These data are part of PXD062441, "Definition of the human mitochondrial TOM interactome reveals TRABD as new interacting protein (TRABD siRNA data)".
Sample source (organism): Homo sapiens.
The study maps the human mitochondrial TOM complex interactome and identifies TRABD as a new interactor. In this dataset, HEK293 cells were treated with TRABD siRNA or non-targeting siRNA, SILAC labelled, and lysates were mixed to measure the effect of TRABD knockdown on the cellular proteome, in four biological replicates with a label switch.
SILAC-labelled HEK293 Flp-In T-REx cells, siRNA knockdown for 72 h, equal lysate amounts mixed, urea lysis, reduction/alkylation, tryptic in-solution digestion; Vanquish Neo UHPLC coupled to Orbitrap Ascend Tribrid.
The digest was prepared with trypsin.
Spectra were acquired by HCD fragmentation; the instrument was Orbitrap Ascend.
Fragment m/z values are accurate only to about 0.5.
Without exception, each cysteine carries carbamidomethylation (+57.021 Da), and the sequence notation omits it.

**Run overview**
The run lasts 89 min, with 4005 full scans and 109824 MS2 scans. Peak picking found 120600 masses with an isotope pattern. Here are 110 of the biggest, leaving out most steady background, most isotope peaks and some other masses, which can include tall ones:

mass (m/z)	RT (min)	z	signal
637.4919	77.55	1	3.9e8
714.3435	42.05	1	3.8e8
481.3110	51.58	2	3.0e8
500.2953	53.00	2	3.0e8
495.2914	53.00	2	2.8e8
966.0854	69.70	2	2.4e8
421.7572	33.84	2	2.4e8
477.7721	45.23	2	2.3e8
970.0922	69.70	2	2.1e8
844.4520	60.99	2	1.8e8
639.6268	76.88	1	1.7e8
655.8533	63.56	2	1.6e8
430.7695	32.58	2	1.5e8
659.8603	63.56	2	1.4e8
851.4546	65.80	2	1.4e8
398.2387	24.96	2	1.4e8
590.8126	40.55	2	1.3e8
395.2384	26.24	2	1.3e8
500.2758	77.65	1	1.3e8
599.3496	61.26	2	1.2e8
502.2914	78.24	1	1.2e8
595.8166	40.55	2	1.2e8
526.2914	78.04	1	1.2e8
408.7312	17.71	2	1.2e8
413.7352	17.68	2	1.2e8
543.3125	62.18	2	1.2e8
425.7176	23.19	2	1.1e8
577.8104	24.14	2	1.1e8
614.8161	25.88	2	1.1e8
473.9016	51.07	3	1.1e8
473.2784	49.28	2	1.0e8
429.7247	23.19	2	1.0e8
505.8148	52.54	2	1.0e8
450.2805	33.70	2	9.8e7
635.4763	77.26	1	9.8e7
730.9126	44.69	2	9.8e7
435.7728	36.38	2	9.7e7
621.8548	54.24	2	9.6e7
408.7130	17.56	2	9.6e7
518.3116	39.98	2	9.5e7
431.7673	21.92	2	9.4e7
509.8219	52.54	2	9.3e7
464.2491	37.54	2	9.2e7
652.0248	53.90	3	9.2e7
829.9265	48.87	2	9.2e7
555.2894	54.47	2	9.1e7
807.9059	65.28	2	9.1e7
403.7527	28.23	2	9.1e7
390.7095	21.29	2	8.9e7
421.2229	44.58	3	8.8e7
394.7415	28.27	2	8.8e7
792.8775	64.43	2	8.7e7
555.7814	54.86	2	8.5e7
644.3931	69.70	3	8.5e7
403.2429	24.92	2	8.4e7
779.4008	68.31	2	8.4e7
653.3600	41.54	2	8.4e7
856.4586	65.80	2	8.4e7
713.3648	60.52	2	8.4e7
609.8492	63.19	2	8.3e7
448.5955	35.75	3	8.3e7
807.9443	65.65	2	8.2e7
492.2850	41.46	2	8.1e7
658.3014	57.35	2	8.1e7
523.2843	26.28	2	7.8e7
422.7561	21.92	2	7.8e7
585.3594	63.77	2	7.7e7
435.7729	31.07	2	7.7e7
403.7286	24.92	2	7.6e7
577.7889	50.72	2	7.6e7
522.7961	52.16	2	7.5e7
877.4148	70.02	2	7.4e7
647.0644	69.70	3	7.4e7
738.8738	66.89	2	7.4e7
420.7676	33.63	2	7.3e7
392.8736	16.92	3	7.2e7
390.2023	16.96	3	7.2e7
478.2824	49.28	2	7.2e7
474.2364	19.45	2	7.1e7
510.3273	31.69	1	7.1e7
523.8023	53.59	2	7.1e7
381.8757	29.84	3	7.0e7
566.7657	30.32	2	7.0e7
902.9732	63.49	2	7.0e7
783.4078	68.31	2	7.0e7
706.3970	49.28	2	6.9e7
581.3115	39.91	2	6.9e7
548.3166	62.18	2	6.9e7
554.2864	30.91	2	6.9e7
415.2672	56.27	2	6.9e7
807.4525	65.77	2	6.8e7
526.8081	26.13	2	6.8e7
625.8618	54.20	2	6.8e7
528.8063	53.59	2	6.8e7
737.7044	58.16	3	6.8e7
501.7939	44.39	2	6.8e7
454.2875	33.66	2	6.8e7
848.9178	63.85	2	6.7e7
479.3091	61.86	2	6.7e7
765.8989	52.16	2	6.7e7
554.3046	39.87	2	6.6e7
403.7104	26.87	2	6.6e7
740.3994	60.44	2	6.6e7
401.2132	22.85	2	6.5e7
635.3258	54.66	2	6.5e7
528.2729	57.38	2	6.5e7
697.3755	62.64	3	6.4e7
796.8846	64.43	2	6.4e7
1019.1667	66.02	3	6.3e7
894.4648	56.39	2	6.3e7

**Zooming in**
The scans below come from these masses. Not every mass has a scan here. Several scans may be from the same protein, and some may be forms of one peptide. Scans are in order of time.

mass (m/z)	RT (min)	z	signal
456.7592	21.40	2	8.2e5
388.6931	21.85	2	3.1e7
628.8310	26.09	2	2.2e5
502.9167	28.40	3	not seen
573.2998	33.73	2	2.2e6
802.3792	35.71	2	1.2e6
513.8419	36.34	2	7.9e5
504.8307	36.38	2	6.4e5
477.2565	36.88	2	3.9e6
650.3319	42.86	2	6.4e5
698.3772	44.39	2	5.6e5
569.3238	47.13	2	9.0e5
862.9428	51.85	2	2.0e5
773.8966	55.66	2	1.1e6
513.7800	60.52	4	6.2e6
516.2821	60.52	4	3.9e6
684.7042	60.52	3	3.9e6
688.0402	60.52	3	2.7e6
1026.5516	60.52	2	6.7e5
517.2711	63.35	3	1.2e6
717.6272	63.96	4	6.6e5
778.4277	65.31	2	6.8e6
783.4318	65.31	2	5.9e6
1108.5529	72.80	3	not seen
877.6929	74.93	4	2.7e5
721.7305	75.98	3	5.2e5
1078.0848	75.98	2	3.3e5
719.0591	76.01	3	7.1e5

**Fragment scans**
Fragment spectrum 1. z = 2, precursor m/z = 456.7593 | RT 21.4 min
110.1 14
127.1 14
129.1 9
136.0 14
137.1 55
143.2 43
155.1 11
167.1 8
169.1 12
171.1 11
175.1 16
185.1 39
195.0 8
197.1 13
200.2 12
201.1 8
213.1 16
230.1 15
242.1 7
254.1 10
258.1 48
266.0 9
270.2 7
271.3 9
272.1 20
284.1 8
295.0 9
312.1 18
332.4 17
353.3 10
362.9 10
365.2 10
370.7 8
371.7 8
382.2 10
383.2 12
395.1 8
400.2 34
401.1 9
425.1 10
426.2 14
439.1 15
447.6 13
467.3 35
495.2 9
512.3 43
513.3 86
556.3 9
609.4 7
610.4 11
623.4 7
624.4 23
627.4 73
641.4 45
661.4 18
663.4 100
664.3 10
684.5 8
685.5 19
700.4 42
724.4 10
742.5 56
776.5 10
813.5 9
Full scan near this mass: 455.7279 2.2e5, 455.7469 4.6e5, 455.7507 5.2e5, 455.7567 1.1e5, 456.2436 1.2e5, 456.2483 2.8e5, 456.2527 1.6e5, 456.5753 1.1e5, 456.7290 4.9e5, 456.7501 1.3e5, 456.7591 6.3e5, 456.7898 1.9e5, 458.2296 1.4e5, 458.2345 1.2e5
Fragment annotation:
mz,ion
513.3,y4
742.5,y6
641.4,y5
143.2,a2
185.1,y1
400.2,y3 or b4
624.4,b6-NH3 or y5-NH3
272.1,y2 or b3
447.6,precursor-H2O 2+
383.2,b4-NH3 or y3-NH3
171.1,b2
254.1,b3-H2O or y2-H2O
382.2,b4-H2O or y3-H2O
495.2,b5-H2O or y4-H2O
167.1,y1-H2O
371.7,y6 2+
Putative IDs: {"GLTQIQSR(+10.01)": "99%"}
Protein: Gem-associated protein 4 (GEMIN4, P57678)

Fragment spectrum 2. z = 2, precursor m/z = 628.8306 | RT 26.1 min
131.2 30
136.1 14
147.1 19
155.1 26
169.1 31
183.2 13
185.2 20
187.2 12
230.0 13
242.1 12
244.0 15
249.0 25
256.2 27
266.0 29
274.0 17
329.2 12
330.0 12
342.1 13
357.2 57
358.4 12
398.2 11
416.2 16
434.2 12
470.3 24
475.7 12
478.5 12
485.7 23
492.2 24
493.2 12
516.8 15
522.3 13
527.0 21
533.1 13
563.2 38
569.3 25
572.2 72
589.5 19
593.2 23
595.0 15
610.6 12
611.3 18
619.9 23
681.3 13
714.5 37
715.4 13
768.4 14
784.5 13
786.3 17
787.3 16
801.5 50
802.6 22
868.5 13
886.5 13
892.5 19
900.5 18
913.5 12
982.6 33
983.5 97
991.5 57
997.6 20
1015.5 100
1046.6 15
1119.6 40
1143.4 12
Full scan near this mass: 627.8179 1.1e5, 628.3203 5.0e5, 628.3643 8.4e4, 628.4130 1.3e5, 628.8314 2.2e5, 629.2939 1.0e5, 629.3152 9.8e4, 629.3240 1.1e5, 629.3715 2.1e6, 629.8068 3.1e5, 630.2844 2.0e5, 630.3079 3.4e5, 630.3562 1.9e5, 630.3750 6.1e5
Fragment annotation:
mz,ion
1015.5,y10
572.2,y11 2+
357.2,b3
801.5,y8
714.5,y7
155.1,y1
619.9,precursor-H2O 2+
802.6,y8 13C
997.6,b10-H2O or y10-H2O
900.5,y9
416.2,y4
715.4,y7 13C
358.4,b3 13C
329.2,y3 or a3
242.1,y2 or b2
398.2,y4-H2O
Putative IDs: {"LQDVSGQLSSSK(+8.01)": "99%"}
Protein: Bromodomain-containing protein 3 (BRD3, Q15059)

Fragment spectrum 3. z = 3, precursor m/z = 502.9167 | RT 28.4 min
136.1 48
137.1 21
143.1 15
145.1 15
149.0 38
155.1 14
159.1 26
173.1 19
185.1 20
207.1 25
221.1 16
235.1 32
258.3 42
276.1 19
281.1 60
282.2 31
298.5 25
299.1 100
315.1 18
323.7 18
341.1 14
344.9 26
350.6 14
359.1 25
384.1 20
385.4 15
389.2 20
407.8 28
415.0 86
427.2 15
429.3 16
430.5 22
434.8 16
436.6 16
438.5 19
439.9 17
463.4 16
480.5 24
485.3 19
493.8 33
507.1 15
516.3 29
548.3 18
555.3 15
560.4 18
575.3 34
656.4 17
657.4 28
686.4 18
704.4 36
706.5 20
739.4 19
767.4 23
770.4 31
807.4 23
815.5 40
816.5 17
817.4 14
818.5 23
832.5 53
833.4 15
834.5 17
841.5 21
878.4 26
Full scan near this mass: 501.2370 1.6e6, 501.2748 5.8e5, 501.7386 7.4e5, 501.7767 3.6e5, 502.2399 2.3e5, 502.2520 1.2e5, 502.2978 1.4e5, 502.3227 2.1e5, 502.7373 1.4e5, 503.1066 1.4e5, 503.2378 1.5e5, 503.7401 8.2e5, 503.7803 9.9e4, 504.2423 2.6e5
Fragment annotation:
mz,ion
136.1,imm(Y)
516.3,b4
878.4,y7
480.5,b8 2+
807.4,y6
185.1,y1
548.3,y4
439.9,y7 2+
350.6,b6 2+
Putative IDs: {"R(+10.01)DPHLACVAYER(+10.01)": "98%"}
Protein: Clathrin heavy chain 1 (CLTC, Q00610) (or a close relative)

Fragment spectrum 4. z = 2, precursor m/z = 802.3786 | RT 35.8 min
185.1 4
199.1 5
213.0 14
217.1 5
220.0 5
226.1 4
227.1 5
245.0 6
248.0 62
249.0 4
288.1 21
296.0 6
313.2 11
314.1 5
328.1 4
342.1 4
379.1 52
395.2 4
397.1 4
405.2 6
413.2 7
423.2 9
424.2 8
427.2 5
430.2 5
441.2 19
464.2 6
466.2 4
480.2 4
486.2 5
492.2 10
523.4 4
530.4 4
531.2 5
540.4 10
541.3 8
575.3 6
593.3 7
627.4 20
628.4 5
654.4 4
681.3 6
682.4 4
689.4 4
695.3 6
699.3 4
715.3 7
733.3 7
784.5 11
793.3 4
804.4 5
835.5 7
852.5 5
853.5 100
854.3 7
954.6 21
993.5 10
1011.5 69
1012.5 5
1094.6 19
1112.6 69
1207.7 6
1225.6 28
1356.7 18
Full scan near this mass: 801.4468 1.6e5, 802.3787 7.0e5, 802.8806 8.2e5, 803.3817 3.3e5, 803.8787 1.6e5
Fragment annotation:
mz,ion
853.5,y8
1011.5,y10
1112.6,y11
248.0,b2
379.1,b3
1225.6,y12
954.6,y9
627.4,y6
441.2,y4
1094.6,y11-H2O
1356.7,y13
313.2,y3
492.2,b4
993.5,y10-H2O
540.4,y5
423.2,y4-H2O
593.3,b5
835.5,y8-H2O
733.3,b7-H2O
1207.7,y12-H2O
575.3,b5-H2O
464.2,a4
1012.5,y10 13C
220.0,a2
628.4,y6 13C
226.1,y2
523.4,y5-NH3
Putative IDs: {"SCMLTGTPESVQSAK(+8.01)": "99%"}
Protein: Far upstream element-binding protein 1 (FUBP1, Q96AE4)

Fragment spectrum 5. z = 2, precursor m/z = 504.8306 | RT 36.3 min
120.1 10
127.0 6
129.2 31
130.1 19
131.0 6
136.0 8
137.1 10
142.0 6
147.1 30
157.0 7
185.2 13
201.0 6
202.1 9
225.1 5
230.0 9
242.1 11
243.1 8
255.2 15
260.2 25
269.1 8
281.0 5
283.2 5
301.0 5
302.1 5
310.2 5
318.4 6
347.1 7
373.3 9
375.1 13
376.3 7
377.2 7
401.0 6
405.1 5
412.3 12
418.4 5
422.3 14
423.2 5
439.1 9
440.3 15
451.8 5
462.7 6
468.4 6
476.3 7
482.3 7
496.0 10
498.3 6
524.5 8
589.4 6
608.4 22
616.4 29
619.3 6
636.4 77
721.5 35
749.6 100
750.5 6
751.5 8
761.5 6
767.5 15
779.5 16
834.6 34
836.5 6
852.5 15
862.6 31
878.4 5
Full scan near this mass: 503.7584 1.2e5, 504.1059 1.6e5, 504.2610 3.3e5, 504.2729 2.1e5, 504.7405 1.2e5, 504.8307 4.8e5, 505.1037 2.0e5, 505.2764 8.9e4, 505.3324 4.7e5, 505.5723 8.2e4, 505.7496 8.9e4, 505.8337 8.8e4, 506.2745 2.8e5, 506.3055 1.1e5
Fragment annotation:
mz,ion
749.6,b7
636.4,b6
721.5,a7
834.6,a8 or y8-H2O
862.6,b8
129.2,a1
147.1,y1
260.2,y2
608.4,a6
852.5,y8
440.3,b4
422.3,b4-H2O
412.3,a4
242.1,y2-H2O
496.0,precursor-H2O 2+
373.3,y3
619.3,b6-NH3
750.5,b7 13C
Putative IDs: {"RVPSPVLIK": "99%"}
Protein: RRP12-like protein (RRP12, Q5JTH9)

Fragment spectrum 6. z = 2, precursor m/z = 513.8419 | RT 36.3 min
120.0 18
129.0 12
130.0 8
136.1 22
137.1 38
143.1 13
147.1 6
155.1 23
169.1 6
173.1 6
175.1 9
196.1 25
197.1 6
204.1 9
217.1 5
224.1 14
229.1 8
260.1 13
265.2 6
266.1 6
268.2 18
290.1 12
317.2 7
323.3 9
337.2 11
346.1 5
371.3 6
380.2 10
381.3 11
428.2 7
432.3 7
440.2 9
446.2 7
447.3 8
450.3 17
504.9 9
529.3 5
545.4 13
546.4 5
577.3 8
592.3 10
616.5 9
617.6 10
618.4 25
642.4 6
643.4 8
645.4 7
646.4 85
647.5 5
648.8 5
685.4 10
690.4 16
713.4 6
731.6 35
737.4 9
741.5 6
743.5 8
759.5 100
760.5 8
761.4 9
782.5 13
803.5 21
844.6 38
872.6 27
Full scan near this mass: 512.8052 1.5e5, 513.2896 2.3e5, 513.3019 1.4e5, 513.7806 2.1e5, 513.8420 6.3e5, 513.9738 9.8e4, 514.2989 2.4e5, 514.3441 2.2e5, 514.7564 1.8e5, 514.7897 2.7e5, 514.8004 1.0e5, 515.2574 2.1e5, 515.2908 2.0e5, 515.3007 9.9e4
Fragment annotation:
mz,ion
759.5,b7
646.4,b6
137.1,y1-H2O
872.6,b8
618.4,a6
155.1,y1
268.2,y2
450.3,b4
381.3,y3
761.4,y7
504.9,precursor-H2O 2+
577.3,y5
743.5,y7-H2O
760.5,b7 13C
432.3,b4-H2O
741.5,b7-H2O
346.1,b3-NH3
529.3,b5-H2O
Putative IDs: {"R(+10.01)VPSPVLIK(+8.01)": "99%"}
Protein: RRP12-like protein (RRP12, Q5JTH9)

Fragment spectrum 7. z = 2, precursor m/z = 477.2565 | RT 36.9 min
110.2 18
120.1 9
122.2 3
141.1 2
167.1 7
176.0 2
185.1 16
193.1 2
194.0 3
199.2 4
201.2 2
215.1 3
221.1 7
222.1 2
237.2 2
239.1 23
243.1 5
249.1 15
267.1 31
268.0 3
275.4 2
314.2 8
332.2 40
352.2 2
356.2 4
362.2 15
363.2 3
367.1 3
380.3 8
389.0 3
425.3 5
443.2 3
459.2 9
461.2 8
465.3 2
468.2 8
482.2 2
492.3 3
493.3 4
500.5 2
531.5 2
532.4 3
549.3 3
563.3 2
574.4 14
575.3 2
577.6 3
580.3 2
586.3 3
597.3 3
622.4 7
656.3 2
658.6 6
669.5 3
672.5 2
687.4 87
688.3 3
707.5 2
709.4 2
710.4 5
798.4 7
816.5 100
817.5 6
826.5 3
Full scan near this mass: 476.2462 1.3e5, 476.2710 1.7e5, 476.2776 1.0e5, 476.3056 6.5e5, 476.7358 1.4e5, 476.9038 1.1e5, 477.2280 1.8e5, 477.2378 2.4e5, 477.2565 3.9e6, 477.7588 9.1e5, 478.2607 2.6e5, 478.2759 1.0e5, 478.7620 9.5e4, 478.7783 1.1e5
Fragment annotation:
mz,ion
816.5,y6
687.4,y5
332.2,y2
267.1,b2
239.1,a2
185.1,y1
249.1,b2-H2O
362.2,b3-H2O
574.4,y4
120.1,imm(F)
380.3,b3
468.2,precursor-H2O 2+
314.2,y2-H2O
461.2,y3
622.4,b5
798.4,y6-H2O
817.5,y6 13C
493.3,b4
443.2,y3-H2O
669.5,y5-H2O
688.3,y5 13C
363.2,b3-H2O 13C
465.3,a4
352.2,a3
575.3,y4 13C
Putative IDs: {"HELIEFR(+10.01)": "99%"}
Protein: Clathrin heavy chain 1 (CLTC, Q00610)

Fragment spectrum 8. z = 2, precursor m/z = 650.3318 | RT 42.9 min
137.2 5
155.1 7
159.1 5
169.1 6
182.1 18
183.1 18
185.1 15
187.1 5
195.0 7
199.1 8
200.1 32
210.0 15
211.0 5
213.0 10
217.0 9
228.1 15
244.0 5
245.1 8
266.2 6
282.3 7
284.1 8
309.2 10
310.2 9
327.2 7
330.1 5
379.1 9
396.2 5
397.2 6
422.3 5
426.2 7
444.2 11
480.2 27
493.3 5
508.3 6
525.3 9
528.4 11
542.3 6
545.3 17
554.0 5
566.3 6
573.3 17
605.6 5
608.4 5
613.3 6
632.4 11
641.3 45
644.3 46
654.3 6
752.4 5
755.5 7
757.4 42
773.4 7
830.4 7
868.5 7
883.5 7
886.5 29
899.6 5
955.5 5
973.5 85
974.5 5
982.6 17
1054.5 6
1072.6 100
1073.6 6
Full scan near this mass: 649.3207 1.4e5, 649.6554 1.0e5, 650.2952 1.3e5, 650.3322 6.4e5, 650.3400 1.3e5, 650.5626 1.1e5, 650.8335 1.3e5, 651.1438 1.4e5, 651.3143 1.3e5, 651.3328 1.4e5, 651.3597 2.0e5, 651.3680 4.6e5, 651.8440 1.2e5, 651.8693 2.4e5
Fragment annotation:
mz,ion
1072.6,y9
973.5,y8
644.3,y5
641.3,precursor-H2O 2+
757.4,y6
200.1,a2
886.5,y7
573.3,y4
228.1,b2
185.1,y1
210.0,b2-H2O
444.2,y3
309.2,b3-H2O
379.1,y6 2+
525.3,b5-H2O
284.1,y2
327.2,b3
426.2,y3-H2O
868.5,y7-H2O
266.2,y2-H2O
1073.6,y9 13C
397.2,b4-NH3
1054.5,y9-H2O
974.5,y8 13C
396.2,b4-H2O
955.5,y8-H2O
Putative IDs: {"QVVSELAECVR(+10.01)": "99%"}
Protein: Gem-associated protein 4 (GEMIN4, P57678)

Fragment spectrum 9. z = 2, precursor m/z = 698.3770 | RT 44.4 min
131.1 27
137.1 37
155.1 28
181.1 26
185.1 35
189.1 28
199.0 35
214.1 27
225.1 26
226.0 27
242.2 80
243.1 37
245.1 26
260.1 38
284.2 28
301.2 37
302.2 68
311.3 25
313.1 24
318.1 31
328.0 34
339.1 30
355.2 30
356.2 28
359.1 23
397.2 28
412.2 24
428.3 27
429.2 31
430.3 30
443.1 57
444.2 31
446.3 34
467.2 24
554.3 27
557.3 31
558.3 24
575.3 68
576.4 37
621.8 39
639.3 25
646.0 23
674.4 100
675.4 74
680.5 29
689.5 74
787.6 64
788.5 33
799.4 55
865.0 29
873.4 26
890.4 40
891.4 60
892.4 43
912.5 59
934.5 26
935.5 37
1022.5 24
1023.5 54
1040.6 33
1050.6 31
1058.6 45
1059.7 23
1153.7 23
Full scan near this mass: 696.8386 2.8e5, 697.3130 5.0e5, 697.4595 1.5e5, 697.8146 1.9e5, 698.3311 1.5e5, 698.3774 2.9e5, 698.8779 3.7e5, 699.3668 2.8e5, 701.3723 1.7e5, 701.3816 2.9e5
Fragment annotation:
mz,ion
242.2,y2
689.5,precursor-H2O 2+
912.5,y8
799.4,y7
137.1,y1-H2O
328.0,a3
1040.6,y9
339.1,b3-NH3
155.1,y1
226.0,b2-NH3
225.1,b2-H2O or y2-NH3
639.3,y6
412.2,y4
313.1,y3
467.2,b4-NH3
1022.5,y9-H2O
1153.7,y10
Putative IDs: {"QNLQLCVQVASK(+8.01)": "50%", "QNLQICVQVASK(+8.01)": "50%"}
Leucine and isoleucine cannot be told apart here.
Protein: Clathrin heavy chain 1 (CLTC, Q00610) (or a close relative)

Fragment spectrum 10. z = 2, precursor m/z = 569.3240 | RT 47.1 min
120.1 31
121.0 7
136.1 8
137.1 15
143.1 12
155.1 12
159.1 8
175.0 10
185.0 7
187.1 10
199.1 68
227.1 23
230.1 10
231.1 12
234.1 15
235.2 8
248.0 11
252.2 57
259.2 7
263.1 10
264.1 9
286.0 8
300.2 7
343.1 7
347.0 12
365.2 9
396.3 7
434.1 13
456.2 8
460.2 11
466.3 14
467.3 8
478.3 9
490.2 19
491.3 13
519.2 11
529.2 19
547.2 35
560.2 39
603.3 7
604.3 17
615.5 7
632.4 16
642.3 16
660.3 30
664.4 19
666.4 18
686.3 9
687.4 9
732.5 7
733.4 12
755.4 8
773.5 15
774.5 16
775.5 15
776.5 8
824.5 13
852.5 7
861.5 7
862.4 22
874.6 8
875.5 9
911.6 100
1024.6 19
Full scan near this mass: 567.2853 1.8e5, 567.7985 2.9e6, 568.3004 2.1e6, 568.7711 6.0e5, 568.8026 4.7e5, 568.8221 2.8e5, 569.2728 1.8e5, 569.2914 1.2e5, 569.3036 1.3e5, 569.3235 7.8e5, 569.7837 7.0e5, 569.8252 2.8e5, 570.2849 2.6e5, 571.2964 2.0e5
Fragment annotation:
mz,ion
911.6,y8
199.1,a2
252.2,y2
560.2,precursor-H2O 2+
660.3,b6
227.1,b2
664.4,y6
1024.6,y9
632.4,a6
642.3,b6-H2O
137.1,y1-H2O
773.5,b7
824.5,y7
155.1,y1
478.3,y4
365.2,y3
755.4,b7-H2O
Putative IDs: {"ILSCGELIPK(+8.01)": "99%"}
Protein: Peptidyl-prolyl cis-trans isomerase G (PPIG, Q13427)

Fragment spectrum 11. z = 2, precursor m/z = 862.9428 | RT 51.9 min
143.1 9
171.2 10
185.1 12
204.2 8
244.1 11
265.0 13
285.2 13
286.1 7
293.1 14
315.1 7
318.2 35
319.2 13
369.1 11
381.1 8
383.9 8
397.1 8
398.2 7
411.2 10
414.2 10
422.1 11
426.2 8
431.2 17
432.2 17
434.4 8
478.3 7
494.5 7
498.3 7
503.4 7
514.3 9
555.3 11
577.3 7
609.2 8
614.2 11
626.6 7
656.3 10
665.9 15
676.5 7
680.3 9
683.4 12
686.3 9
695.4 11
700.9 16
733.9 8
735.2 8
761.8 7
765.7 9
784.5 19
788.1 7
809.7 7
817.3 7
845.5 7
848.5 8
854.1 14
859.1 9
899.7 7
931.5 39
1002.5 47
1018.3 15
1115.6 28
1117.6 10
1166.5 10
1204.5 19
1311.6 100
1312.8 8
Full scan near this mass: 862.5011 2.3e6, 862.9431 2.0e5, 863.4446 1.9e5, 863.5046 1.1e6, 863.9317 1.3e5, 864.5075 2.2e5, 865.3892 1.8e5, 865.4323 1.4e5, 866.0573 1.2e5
Fragment annotation:
mz,ion
1311.6,y12
1002.5,y9
931.5,y8
1115.6,y10
784.5,y7
854.1,precursor-H2O 2+
285.2,b3
683.4,y6
185.1,y1
695.4,a7
555.3,y5
414.2,b4
411.2,y3
171.2,b2
656.3,y12 2+
143.1,a2
397.1,b4-NH3
1312.8,y12 13C
498.3,y4
Putative IDs: {"VANEPVLAFTQGSPER(+10.01)": "99%"}
Protein: Delta-1-pyrroline-5-carboxylate dehydrogenase, mitochondrial (ALDH4A1, P30038)

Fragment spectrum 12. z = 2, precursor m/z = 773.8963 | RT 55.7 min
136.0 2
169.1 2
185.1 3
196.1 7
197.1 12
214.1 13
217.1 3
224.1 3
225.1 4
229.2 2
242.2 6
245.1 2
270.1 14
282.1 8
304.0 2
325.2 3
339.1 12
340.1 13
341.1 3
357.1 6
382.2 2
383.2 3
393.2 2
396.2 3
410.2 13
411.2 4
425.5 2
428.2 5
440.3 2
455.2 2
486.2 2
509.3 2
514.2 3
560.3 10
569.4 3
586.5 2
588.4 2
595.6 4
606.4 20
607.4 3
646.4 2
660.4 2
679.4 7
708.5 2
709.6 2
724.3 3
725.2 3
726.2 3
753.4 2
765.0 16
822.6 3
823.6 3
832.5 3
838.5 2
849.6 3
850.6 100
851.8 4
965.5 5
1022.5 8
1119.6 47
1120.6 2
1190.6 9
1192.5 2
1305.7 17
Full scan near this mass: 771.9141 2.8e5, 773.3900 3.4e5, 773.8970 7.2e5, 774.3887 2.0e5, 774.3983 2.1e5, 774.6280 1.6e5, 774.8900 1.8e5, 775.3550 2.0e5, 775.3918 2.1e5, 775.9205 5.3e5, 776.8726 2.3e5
Fragment annotation:
mz,ion
850.6,y7
1119.6,y10
606.4,y5
1305.7,y12
765.0,precursor-H2O 2+
214.1,a2
340.1,b3-NH3
410.2,b4-H2O
339.1,b3-H2O
560.3,y10 2+
1190.6,y11
1022.5,y9
282.1,y2
679.4,b7-H2O
242.2,b2
357.1,b3
428.2,b4
965.5,y8
225.1,b2-NH3
396.2,y3
185.1,y1
224.1,b2-H2O
832.5,y7-H2O
607.4,y5 13C
588.4,y5-H2O
753.4,y6
1120.6,y10 13C
509.3,y4
Putative IDs: {"QIDAPGDPFPLNPR(+10.01)": "99%"}
Protein: Pre-rRNA-processing protein TSR1 homolog (TSR1, Q2NL82)

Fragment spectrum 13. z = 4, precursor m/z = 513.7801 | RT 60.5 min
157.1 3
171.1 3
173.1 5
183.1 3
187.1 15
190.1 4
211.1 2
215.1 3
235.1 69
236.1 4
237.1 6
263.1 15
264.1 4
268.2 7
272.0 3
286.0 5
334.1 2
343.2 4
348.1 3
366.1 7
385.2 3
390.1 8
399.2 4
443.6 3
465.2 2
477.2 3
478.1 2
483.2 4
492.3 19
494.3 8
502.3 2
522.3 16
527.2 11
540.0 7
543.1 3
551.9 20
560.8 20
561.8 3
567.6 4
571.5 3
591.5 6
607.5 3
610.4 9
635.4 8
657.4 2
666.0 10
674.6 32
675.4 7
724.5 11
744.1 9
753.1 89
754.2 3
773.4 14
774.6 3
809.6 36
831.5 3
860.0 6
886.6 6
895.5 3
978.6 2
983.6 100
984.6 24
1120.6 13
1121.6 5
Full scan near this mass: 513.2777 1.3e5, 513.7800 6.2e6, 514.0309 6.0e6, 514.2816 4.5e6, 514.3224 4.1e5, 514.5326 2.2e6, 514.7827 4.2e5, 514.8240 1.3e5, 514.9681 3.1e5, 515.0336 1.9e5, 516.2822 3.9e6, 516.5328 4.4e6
Fragment annotation:
mz,ion
983.6,y8
753.1,y13 2+
235.1,a2
809.6,y14 2+
674.6,y5
984.6,y8 13C
551.9,y9-H2O 2+
560.8,y9 2+
492.3,y8 2+
263.1,b2
773.4,y6
1120.6,y9
527.2,y4
724.5,y12 2+
666.0,y11-H2O 2+
744.1,y13-H2O 2+
610.4,y10 2+
390.1,y3
675.4,y5 13C
860.0,y15 2+
1121.6,y9 13C
774.6,y6 13C
895.5,y16 2+
157.1,y1-H2O
334.1,b3
657.4,y5-NH3
Putative IDs: {"YVATLGVEVHPLVFHTNR": "99%"}
Protein: GTP-binding nuclear protein Ran (RAN, P62826)

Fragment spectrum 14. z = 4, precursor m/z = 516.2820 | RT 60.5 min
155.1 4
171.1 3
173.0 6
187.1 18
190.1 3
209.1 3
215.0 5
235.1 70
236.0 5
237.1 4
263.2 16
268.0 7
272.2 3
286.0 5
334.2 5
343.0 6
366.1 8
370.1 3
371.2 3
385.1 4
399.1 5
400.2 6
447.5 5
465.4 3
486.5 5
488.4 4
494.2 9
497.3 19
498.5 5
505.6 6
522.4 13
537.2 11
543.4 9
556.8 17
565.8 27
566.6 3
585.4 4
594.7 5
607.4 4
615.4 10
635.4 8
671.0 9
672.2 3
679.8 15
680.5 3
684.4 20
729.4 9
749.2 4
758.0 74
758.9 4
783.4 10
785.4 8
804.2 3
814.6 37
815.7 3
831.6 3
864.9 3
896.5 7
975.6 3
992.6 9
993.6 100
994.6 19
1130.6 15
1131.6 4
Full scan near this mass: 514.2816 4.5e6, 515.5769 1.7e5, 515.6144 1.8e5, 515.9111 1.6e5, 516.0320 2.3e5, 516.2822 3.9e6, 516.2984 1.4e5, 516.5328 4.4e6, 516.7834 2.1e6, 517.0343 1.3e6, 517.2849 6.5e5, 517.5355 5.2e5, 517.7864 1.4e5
Against scan 13, the neutral mass is about 10.01 Da heavier. Shared peaks include scan 13's b2 and b3. Shifted by that mass: scan 13's y3 to 400.2, y4 to 537.2, y5 to 684.4, y6 to 783.4, y8 to 993.6.
Fragment annotation:
mz,ion
993.6,y8
758.0,y13 2+
235.1,a2
814.6,y14 2+
565.8,y9 2+
684.4,y5
994.6,y8 13C
497.3,y8 2+
556.8,y9-H2O 2+
263.2,b2
1130.6,y9
679.8,y11 2+
537.2,y4
783.4,y6
615.4,y10 2+
543.4,y14 3+
671.0,y11-H2O 2+
729.4,y12 2+
896.5,y7
400.2,y3
334.2,b3
1131.6,y9 13C
975.6,y8-H2O
864.9,y15 2+
Putative IDs: {"YVATLGVEVHPLVFHTNR(+10.01)": "99%"}
Protein: GTP-binding nuclear protein Ran (RAN, P62826)

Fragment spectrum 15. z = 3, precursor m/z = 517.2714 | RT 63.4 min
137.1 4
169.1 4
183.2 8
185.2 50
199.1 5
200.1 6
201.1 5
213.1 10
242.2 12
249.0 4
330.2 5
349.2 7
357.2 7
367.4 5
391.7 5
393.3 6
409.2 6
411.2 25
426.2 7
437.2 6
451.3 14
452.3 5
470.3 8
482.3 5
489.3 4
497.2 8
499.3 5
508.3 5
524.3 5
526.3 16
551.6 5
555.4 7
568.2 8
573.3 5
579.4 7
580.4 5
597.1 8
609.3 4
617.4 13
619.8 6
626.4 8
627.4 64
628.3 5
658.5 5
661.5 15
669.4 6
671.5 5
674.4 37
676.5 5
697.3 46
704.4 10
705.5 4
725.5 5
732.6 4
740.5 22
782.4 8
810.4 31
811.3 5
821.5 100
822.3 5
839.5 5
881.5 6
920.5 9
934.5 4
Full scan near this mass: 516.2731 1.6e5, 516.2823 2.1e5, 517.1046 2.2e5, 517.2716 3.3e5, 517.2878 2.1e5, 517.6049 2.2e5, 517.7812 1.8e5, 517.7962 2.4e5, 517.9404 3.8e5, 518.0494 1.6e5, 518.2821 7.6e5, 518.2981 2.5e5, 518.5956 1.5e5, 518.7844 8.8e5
Fragment annotation:
mz,ion
627.4,y5
185.2,y1
697.3,b6
674.4,b12-H2O 2+
810.4,b7
411.2,y3
740.5,y6
526.3,y4
782.4,a7
568.2,b5
497.2,b4
426.2,b3
349.2,b6 2+
393.3,y3-H2O
628.3,y5 13C
811.3,b7 13C
609.3,y5-H2O
Putative IDs: {"CQHAAEIITDLLR(+10.01)": "99%"}
Protein: Far upstream element-binding protein 1 (FUBP1, Q96AE4)

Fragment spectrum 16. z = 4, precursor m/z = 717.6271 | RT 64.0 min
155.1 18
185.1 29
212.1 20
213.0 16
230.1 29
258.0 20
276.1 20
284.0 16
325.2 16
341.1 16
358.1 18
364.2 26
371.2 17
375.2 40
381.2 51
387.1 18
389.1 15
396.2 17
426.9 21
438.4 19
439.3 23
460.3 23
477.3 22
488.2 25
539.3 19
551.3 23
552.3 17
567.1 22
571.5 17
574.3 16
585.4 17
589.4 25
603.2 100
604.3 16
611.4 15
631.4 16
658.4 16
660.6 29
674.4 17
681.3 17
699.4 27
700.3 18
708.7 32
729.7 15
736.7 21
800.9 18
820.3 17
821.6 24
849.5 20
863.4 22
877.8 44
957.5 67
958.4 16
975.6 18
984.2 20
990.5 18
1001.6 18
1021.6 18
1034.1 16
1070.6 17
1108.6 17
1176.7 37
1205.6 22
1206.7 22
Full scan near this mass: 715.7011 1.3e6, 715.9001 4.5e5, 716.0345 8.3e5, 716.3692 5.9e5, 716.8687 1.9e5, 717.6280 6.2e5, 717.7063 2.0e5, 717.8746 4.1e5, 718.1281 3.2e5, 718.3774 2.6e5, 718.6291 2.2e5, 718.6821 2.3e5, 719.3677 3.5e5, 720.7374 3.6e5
Fragment annotation:
mz,ion
957.5,a9
381.2,y6 2+
877.8,b17 2+ or y16 2+
185.1,a2
849.5,y15 2+
155.1,y1
990.5,y18 2+
800.9,y14 2+
1034.1,y19 2+
631.4,y5-NH3
Putative IDs: {"VLEEVCASPQGPGALFVQSHLEDLK(+8.01)K(+8.01)": "60%", "other": "40%"}
Protein: RRP12-like protein (RRP12, Q5JTH9), if the peptide is right

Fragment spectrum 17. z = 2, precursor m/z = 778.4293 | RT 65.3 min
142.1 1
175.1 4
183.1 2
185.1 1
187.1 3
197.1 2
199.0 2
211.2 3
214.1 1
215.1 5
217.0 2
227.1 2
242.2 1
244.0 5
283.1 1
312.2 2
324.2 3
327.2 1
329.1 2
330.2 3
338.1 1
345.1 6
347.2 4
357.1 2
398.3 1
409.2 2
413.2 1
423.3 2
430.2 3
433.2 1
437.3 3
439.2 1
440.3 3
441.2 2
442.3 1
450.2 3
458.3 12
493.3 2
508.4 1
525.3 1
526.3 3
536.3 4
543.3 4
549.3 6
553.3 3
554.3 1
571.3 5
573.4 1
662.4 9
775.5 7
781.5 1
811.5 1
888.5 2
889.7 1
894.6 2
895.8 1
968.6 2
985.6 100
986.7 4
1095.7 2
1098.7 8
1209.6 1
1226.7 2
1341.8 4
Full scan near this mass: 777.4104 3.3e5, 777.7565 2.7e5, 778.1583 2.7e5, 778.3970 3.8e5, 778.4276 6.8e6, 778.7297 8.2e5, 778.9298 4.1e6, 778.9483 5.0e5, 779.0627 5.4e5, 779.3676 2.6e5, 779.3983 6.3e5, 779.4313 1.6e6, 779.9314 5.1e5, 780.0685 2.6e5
Fragment annotation:
mz,ion
985.6,y8
458.3,b4
662.4,y5
1098.7,y9
775.5,y6
549.3,y4
215.1,b2
571.3,b5
543.3,a5
1341.8,y11
986.7,y8 13C
175.1,y1
187.1,a2
553.3,b5-H2O
450.2,y3
430.2,a4
440.3,b4-H2O
330.2,b3
312.2,b3-H2O
888.5,y7
968.6,y8-NH3
493.3,y8 2+
1226.7,y10
894.6,b8
781.5,b7
889.7,y7 13C
Putative IDs: {"LTDQLPLIIVCDR": "99%"}
Protein: Clathrin heavy chain 1 (CLTC, Q00610) (or a close relative)

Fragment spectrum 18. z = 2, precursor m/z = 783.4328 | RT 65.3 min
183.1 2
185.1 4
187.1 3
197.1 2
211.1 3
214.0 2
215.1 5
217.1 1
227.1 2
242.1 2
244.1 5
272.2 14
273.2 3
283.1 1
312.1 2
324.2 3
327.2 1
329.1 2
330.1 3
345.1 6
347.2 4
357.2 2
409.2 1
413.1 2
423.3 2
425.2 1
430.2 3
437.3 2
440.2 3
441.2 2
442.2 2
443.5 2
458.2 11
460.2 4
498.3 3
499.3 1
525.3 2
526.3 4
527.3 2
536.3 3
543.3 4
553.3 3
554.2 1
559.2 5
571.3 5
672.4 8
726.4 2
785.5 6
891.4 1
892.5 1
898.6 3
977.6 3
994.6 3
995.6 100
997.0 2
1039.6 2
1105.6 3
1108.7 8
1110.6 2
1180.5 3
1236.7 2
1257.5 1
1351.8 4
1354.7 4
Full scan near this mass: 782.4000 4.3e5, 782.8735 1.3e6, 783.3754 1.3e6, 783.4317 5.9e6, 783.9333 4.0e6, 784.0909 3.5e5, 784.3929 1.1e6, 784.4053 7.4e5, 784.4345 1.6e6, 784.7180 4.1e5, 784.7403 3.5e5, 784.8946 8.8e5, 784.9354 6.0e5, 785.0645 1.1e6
Against scan 17, the neutral mass is about 10.01 Da heavier. The peaks in common include that scan's b2, b3, b4 and b5. Shifted by that mass: scan 17's y1 to 185.1, y3 to 460.2, y4 to 559.2, y5 to 672.4, y6 to 785.5.
Fragment annotation:
mz,ion
995.6,y8
458.2,b4
672.4,y5
1108.7,y9
785.5,y6
215.1,b2
559.2,y4
571.3,b5
460.2,y3
1351.8,y11
185.1,y1
543.3,a5
898.6,y7
187.1,a2
330.1,b3
498.3,y8 2+
440.2,b4-H2O
553.3,b5-H2O
977.6,y8-H2O
430.2,a4
1236.7,y10
312.1,b3-H2O
442.2,y3-H2O
197.1,b2-H2O
Putative IDs: {"LTDQLPLIIVCDR(+10.01)": "99%"}
Protein: Clathrin heavy chain 1 (CLTC, Q00610) (or a close relative)

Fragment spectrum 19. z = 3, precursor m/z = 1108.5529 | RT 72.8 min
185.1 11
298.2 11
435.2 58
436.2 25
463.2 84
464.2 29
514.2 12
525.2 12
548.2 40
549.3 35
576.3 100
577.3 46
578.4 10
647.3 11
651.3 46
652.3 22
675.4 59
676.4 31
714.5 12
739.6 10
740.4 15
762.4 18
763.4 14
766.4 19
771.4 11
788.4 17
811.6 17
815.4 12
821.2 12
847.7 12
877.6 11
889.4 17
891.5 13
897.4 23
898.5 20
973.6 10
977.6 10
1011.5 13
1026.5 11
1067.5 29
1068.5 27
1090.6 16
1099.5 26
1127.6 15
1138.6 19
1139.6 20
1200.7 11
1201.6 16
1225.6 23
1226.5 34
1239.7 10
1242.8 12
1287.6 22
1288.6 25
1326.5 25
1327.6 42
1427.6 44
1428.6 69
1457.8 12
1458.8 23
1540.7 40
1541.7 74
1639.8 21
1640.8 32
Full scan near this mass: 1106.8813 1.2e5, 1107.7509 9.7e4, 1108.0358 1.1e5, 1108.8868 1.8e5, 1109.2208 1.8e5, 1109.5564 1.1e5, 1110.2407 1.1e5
Fragment annotation:
mz,ion
1099.5,b19 2+
811.6,y8
740.4,y7
1127.6,y11
847.7,b15 2+
815.4,y15 2+
298.2,b3
1026.5,y10
973.6,y18 2+
Putative IDs: {"LLAYVEGFQEDLNTTFNQLTQSASEQGLAK(+8.01)": "85%", "other": "15%"}
Protein: Gem-associated protein 4 (GEMIN4, P57678)

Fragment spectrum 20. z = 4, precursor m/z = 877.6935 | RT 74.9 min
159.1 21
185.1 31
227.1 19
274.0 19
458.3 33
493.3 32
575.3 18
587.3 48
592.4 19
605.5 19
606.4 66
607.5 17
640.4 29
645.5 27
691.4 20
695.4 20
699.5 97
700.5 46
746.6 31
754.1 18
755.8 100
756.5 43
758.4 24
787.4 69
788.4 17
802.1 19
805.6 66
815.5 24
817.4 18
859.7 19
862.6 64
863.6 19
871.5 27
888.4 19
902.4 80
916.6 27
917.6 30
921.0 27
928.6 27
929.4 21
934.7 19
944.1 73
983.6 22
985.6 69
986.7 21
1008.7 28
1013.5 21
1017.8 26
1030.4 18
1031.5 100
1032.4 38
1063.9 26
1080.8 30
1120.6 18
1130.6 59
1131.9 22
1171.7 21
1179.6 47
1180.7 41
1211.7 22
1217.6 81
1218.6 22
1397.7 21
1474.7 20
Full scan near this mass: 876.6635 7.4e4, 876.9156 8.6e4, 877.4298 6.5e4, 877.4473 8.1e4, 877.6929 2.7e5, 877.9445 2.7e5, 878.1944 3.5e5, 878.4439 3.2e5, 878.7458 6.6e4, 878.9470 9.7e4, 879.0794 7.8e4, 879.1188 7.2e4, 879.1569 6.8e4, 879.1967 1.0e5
Fragment annotation:
mz,ion
1031.5,y8
755.8,b13 2+
699.5,b12 2+
1217.6,y10
902.4,y7
944.1,b16 2+
985.6,b9
787.4,y6
805.6,b14 2+
606.4,b11 2+
862.6,b15 2+
1130.6,y9
587.3,y4
1032.4,y8 13C
458.3,y3
493.3,b9 2+
185.1,y1
1008.7,b17-H2O 2+
871.5,b8
645.5,b6
1017.8,b17 2+
758.4,b7
1218.6,y10 13C
1211.7,b11
159.1,imm(W)
1397.7,b12
986.7,b9 13C
1013.5,y8-H2O
1474.7,y13
788.4,y6 13C
Putative IDs: {"AVVHTHLLNPEWLVNYFGSLSVEDSLECLR(+10.01)": "99%"}
Protein: Clathrin heavy chain 1 (CLTC, Q00610)

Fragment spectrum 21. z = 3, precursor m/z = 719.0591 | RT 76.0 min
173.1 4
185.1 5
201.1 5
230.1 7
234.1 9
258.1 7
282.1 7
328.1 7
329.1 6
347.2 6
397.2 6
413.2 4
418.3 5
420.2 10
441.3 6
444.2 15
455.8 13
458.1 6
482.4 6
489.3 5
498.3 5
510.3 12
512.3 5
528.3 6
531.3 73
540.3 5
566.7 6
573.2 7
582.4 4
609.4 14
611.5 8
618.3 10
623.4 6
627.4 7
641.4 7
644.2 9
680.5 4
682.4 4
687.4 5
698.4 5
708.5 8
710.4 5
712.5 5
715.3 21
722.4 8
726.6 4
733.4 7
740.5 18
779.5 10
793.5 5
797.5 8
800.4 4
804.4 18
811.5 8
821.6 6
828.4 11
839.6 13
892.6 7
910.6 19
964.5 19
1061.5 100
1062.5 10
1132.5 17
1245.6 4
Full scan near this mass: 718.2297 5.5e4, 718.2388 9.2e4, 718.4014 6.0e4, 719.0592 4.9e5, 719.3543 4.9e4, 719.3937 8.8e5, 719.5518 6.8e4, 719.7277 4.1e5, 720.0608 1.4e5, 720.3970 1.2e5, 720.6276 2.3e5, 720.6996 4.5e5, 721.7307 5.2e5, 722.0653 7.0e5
Fragment annotation:
mz,ion
1061.5,y10
531.3,y10 2+
715.3,y7-H2O
964.5,y9
910.6,b9
740.5,b7
804.4,y8
1132.5,y11
455.8,b9 2+
839.6,b8
510.3,b5-H2O
1062.5,y10 13C
420.2,b8 2+
618.3,y6
234.1,y2
722.4,b7-H2O
811.5,a8
708.5,y14 2+
892.6,b9-H2O
733.4,y7
641.4,b6
282.1,b3-H2O
821.6,b8-H2O
528.3,b5
347.2,y3
489.3,y5
512.3,b10 2+
418.3,y4
201.1,b2
173.1,a2
1245.6,y12
413.2,b4
Putative IDs: {"LSVLDLVVALAPCADEAAISK": "99%"}
Protein: RRP12-like protein (RRP12, Q5JTH9)

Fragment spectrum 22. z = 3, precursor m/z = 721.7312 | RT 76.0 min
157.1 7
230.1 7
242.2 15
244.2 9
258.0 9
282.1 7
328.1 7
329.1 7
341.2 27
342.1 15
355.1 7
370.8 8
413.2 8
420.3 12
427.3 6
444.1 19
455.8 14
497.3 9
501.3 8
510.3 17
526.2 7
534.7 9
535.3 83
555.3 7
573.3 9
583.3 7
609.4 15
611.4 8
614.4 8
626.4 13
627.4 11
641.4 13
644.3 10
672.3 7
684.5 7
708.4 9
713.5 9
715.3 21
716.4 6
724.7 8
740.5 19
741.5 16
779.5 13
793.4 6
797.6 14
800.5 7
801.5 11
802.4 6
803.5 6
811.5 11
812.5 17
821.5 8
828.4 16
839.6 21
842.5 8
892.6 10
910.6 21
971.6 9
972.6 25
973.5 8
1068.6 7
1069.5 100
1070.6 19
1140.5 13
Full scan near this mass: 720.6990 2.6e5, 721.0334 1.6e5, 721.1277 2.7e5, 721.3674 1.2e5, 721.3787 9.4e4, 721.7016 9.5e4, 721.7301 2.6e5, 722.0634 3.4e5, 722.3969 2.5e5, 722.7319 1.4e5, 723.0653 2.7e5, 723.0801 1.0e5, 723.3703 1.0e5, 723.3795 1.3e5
Against scan 21, this peptide measures about 8.02 Da heavier. Recurring here: scan 21's b4, b6, b7, b8 and b9. Shifted by that mass: scan 21's y2 to 242.2, y5 to 497.3, y6 to 626.4, y7 to 741.5, y8 to 812.5.
Fragment annotation:
mz,ion
1069.5,y10
535.3,y10 2+
972.6,y9
910.6,b9
839.6,b8
740.5,b7
1070.6,y10 13C
812.5,y8
510.3,b5-H2O
741.5,y7
609.4,y6-NH3
242.2,y2
1140.5,y11
626.4,y6
641.4,b6
892.6,b9-H2O
497.3,y5
973.5,y9 13C
821.5,b8-H2O
413.2,b4
Putative IDs: {"LSVLDLVVALAPCADEAAISK(+8.01)": "99%"}
Protein: RRP12-like protein (RRP12, Q5JTH9)

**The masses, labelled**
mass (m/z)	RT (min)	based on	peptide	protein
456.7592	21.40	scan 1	GLTQIQSR(+10.01)	GEMIN4
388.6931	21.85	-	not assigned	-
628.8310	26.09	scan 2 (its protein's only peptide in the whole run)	LQDVSGQLSSSK(+8.01)	BRD3 (rests on one peptide)
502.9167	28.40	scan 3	R(+10.01)DPHLACVAYER(+10.01)	CLTC (or a close relative)
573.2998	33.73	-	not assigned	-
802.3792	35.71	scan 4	SCMLTGTPESVQSAK(+8.01)	FUBP1
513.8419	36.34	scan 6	R(+10.01)VPSPVLIK(+8.01)	RRP12
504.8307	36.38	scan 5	RVPSPVLIK	RRP12
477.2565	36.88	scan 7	HELIEFR(+10.01)	CLTC
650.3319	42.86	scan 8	QVVSELAECVR(+10.01)	GEMIN4
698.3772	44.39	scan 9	QNLQLCVQVASK(+8.01) (I or L uncertain)	CLTC (or a close relative)
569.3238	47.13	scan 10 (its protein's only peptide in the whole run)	ILSCGELIPK(+8.01)	PPIG (rests on one peptide)
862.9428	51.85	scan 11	VANEPVLAFTQGSPER(+10.01)	ALDH4A1
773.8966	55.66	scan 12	QIDAPGDPFPLNPR(+10.01)	TSR1
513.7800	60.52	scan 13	YVATLGVEVHPLVFHTNR	RAN
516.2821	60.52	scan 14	YVATLGVEVHPLVFHTNR(+10.01)	RAN
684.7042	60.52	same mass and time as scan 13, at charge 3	YVATLGVEVHPLVFHTNR	RAN
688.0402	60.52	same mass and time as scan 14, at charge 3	YVATLGVEVHPLVFHTNR(+10.01)	RAN
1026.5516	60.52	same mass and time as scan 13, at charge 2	YVATLGVEVHPLVFHTNR	RAN
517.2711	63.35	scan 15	CQHAAEIITDLLR(+10.01)	FUBP1
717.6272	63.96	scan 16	VLEEVCASPQGPGALFVQSHLEDLK(+8.01)K(+8.01) (uncertain)	RRP12, if the peptide is right
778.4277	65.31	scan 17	LTDQLPLIIVCDR	CLTC (or a close relative)
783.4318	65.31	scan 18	LTDQLPLIIVCDR(+10.01)	CLTC (or a close relative)
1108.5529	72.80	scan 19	LLAYVEGFQEDLNTTFNQLTQSASEQGLAK(+8.01)	GEMIN4
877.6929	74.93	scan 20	AVVHTHLLNPEWLVNYFGSLSVEDSLECLR(+10.01)	CLTC
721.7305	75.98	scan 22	LSVLDLVVALAPCADEAAISK(+8.01)	RRP12
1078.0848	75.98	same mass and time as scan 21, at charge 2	LSVLDLVVALAPCADEAAISK	RRP12
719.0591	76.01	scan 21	LSVLDLVVALAPCADEAAISK	RRP12

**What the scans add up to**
- Scans 1, 8 and 19: 3 peptides of Gem-associated protein 4 (GEMIN4, P57678). These scans cover residues 222-229, 374-384 and 515-544 of its 1058 residues.
- Scans 3, 7, 9, 17, 18 and 20: 5 peptides of Clathrin heavy chain 1 (CLTC, Q00610). These scans cover residues 639-668, 677-688, 768-780, 912-923 and 1502-1508 of its 1675 residues. 3 of the peptides could also come from a close relative.
- Scans 4 and 15: 2 peptides of Far upstream element-binding protein 1 (FUBP1, Q96AE4). These scans cover residues 147-161 and 332-344 of its 644 residues.
- Scans 5, 6, 21 and 22: 2 peptides of RRP12-like protein (RRP12, Q5JTH9). These scans cover residues 177-185 and 751-771 of its 1297 residues. Scan 16 may belong here too.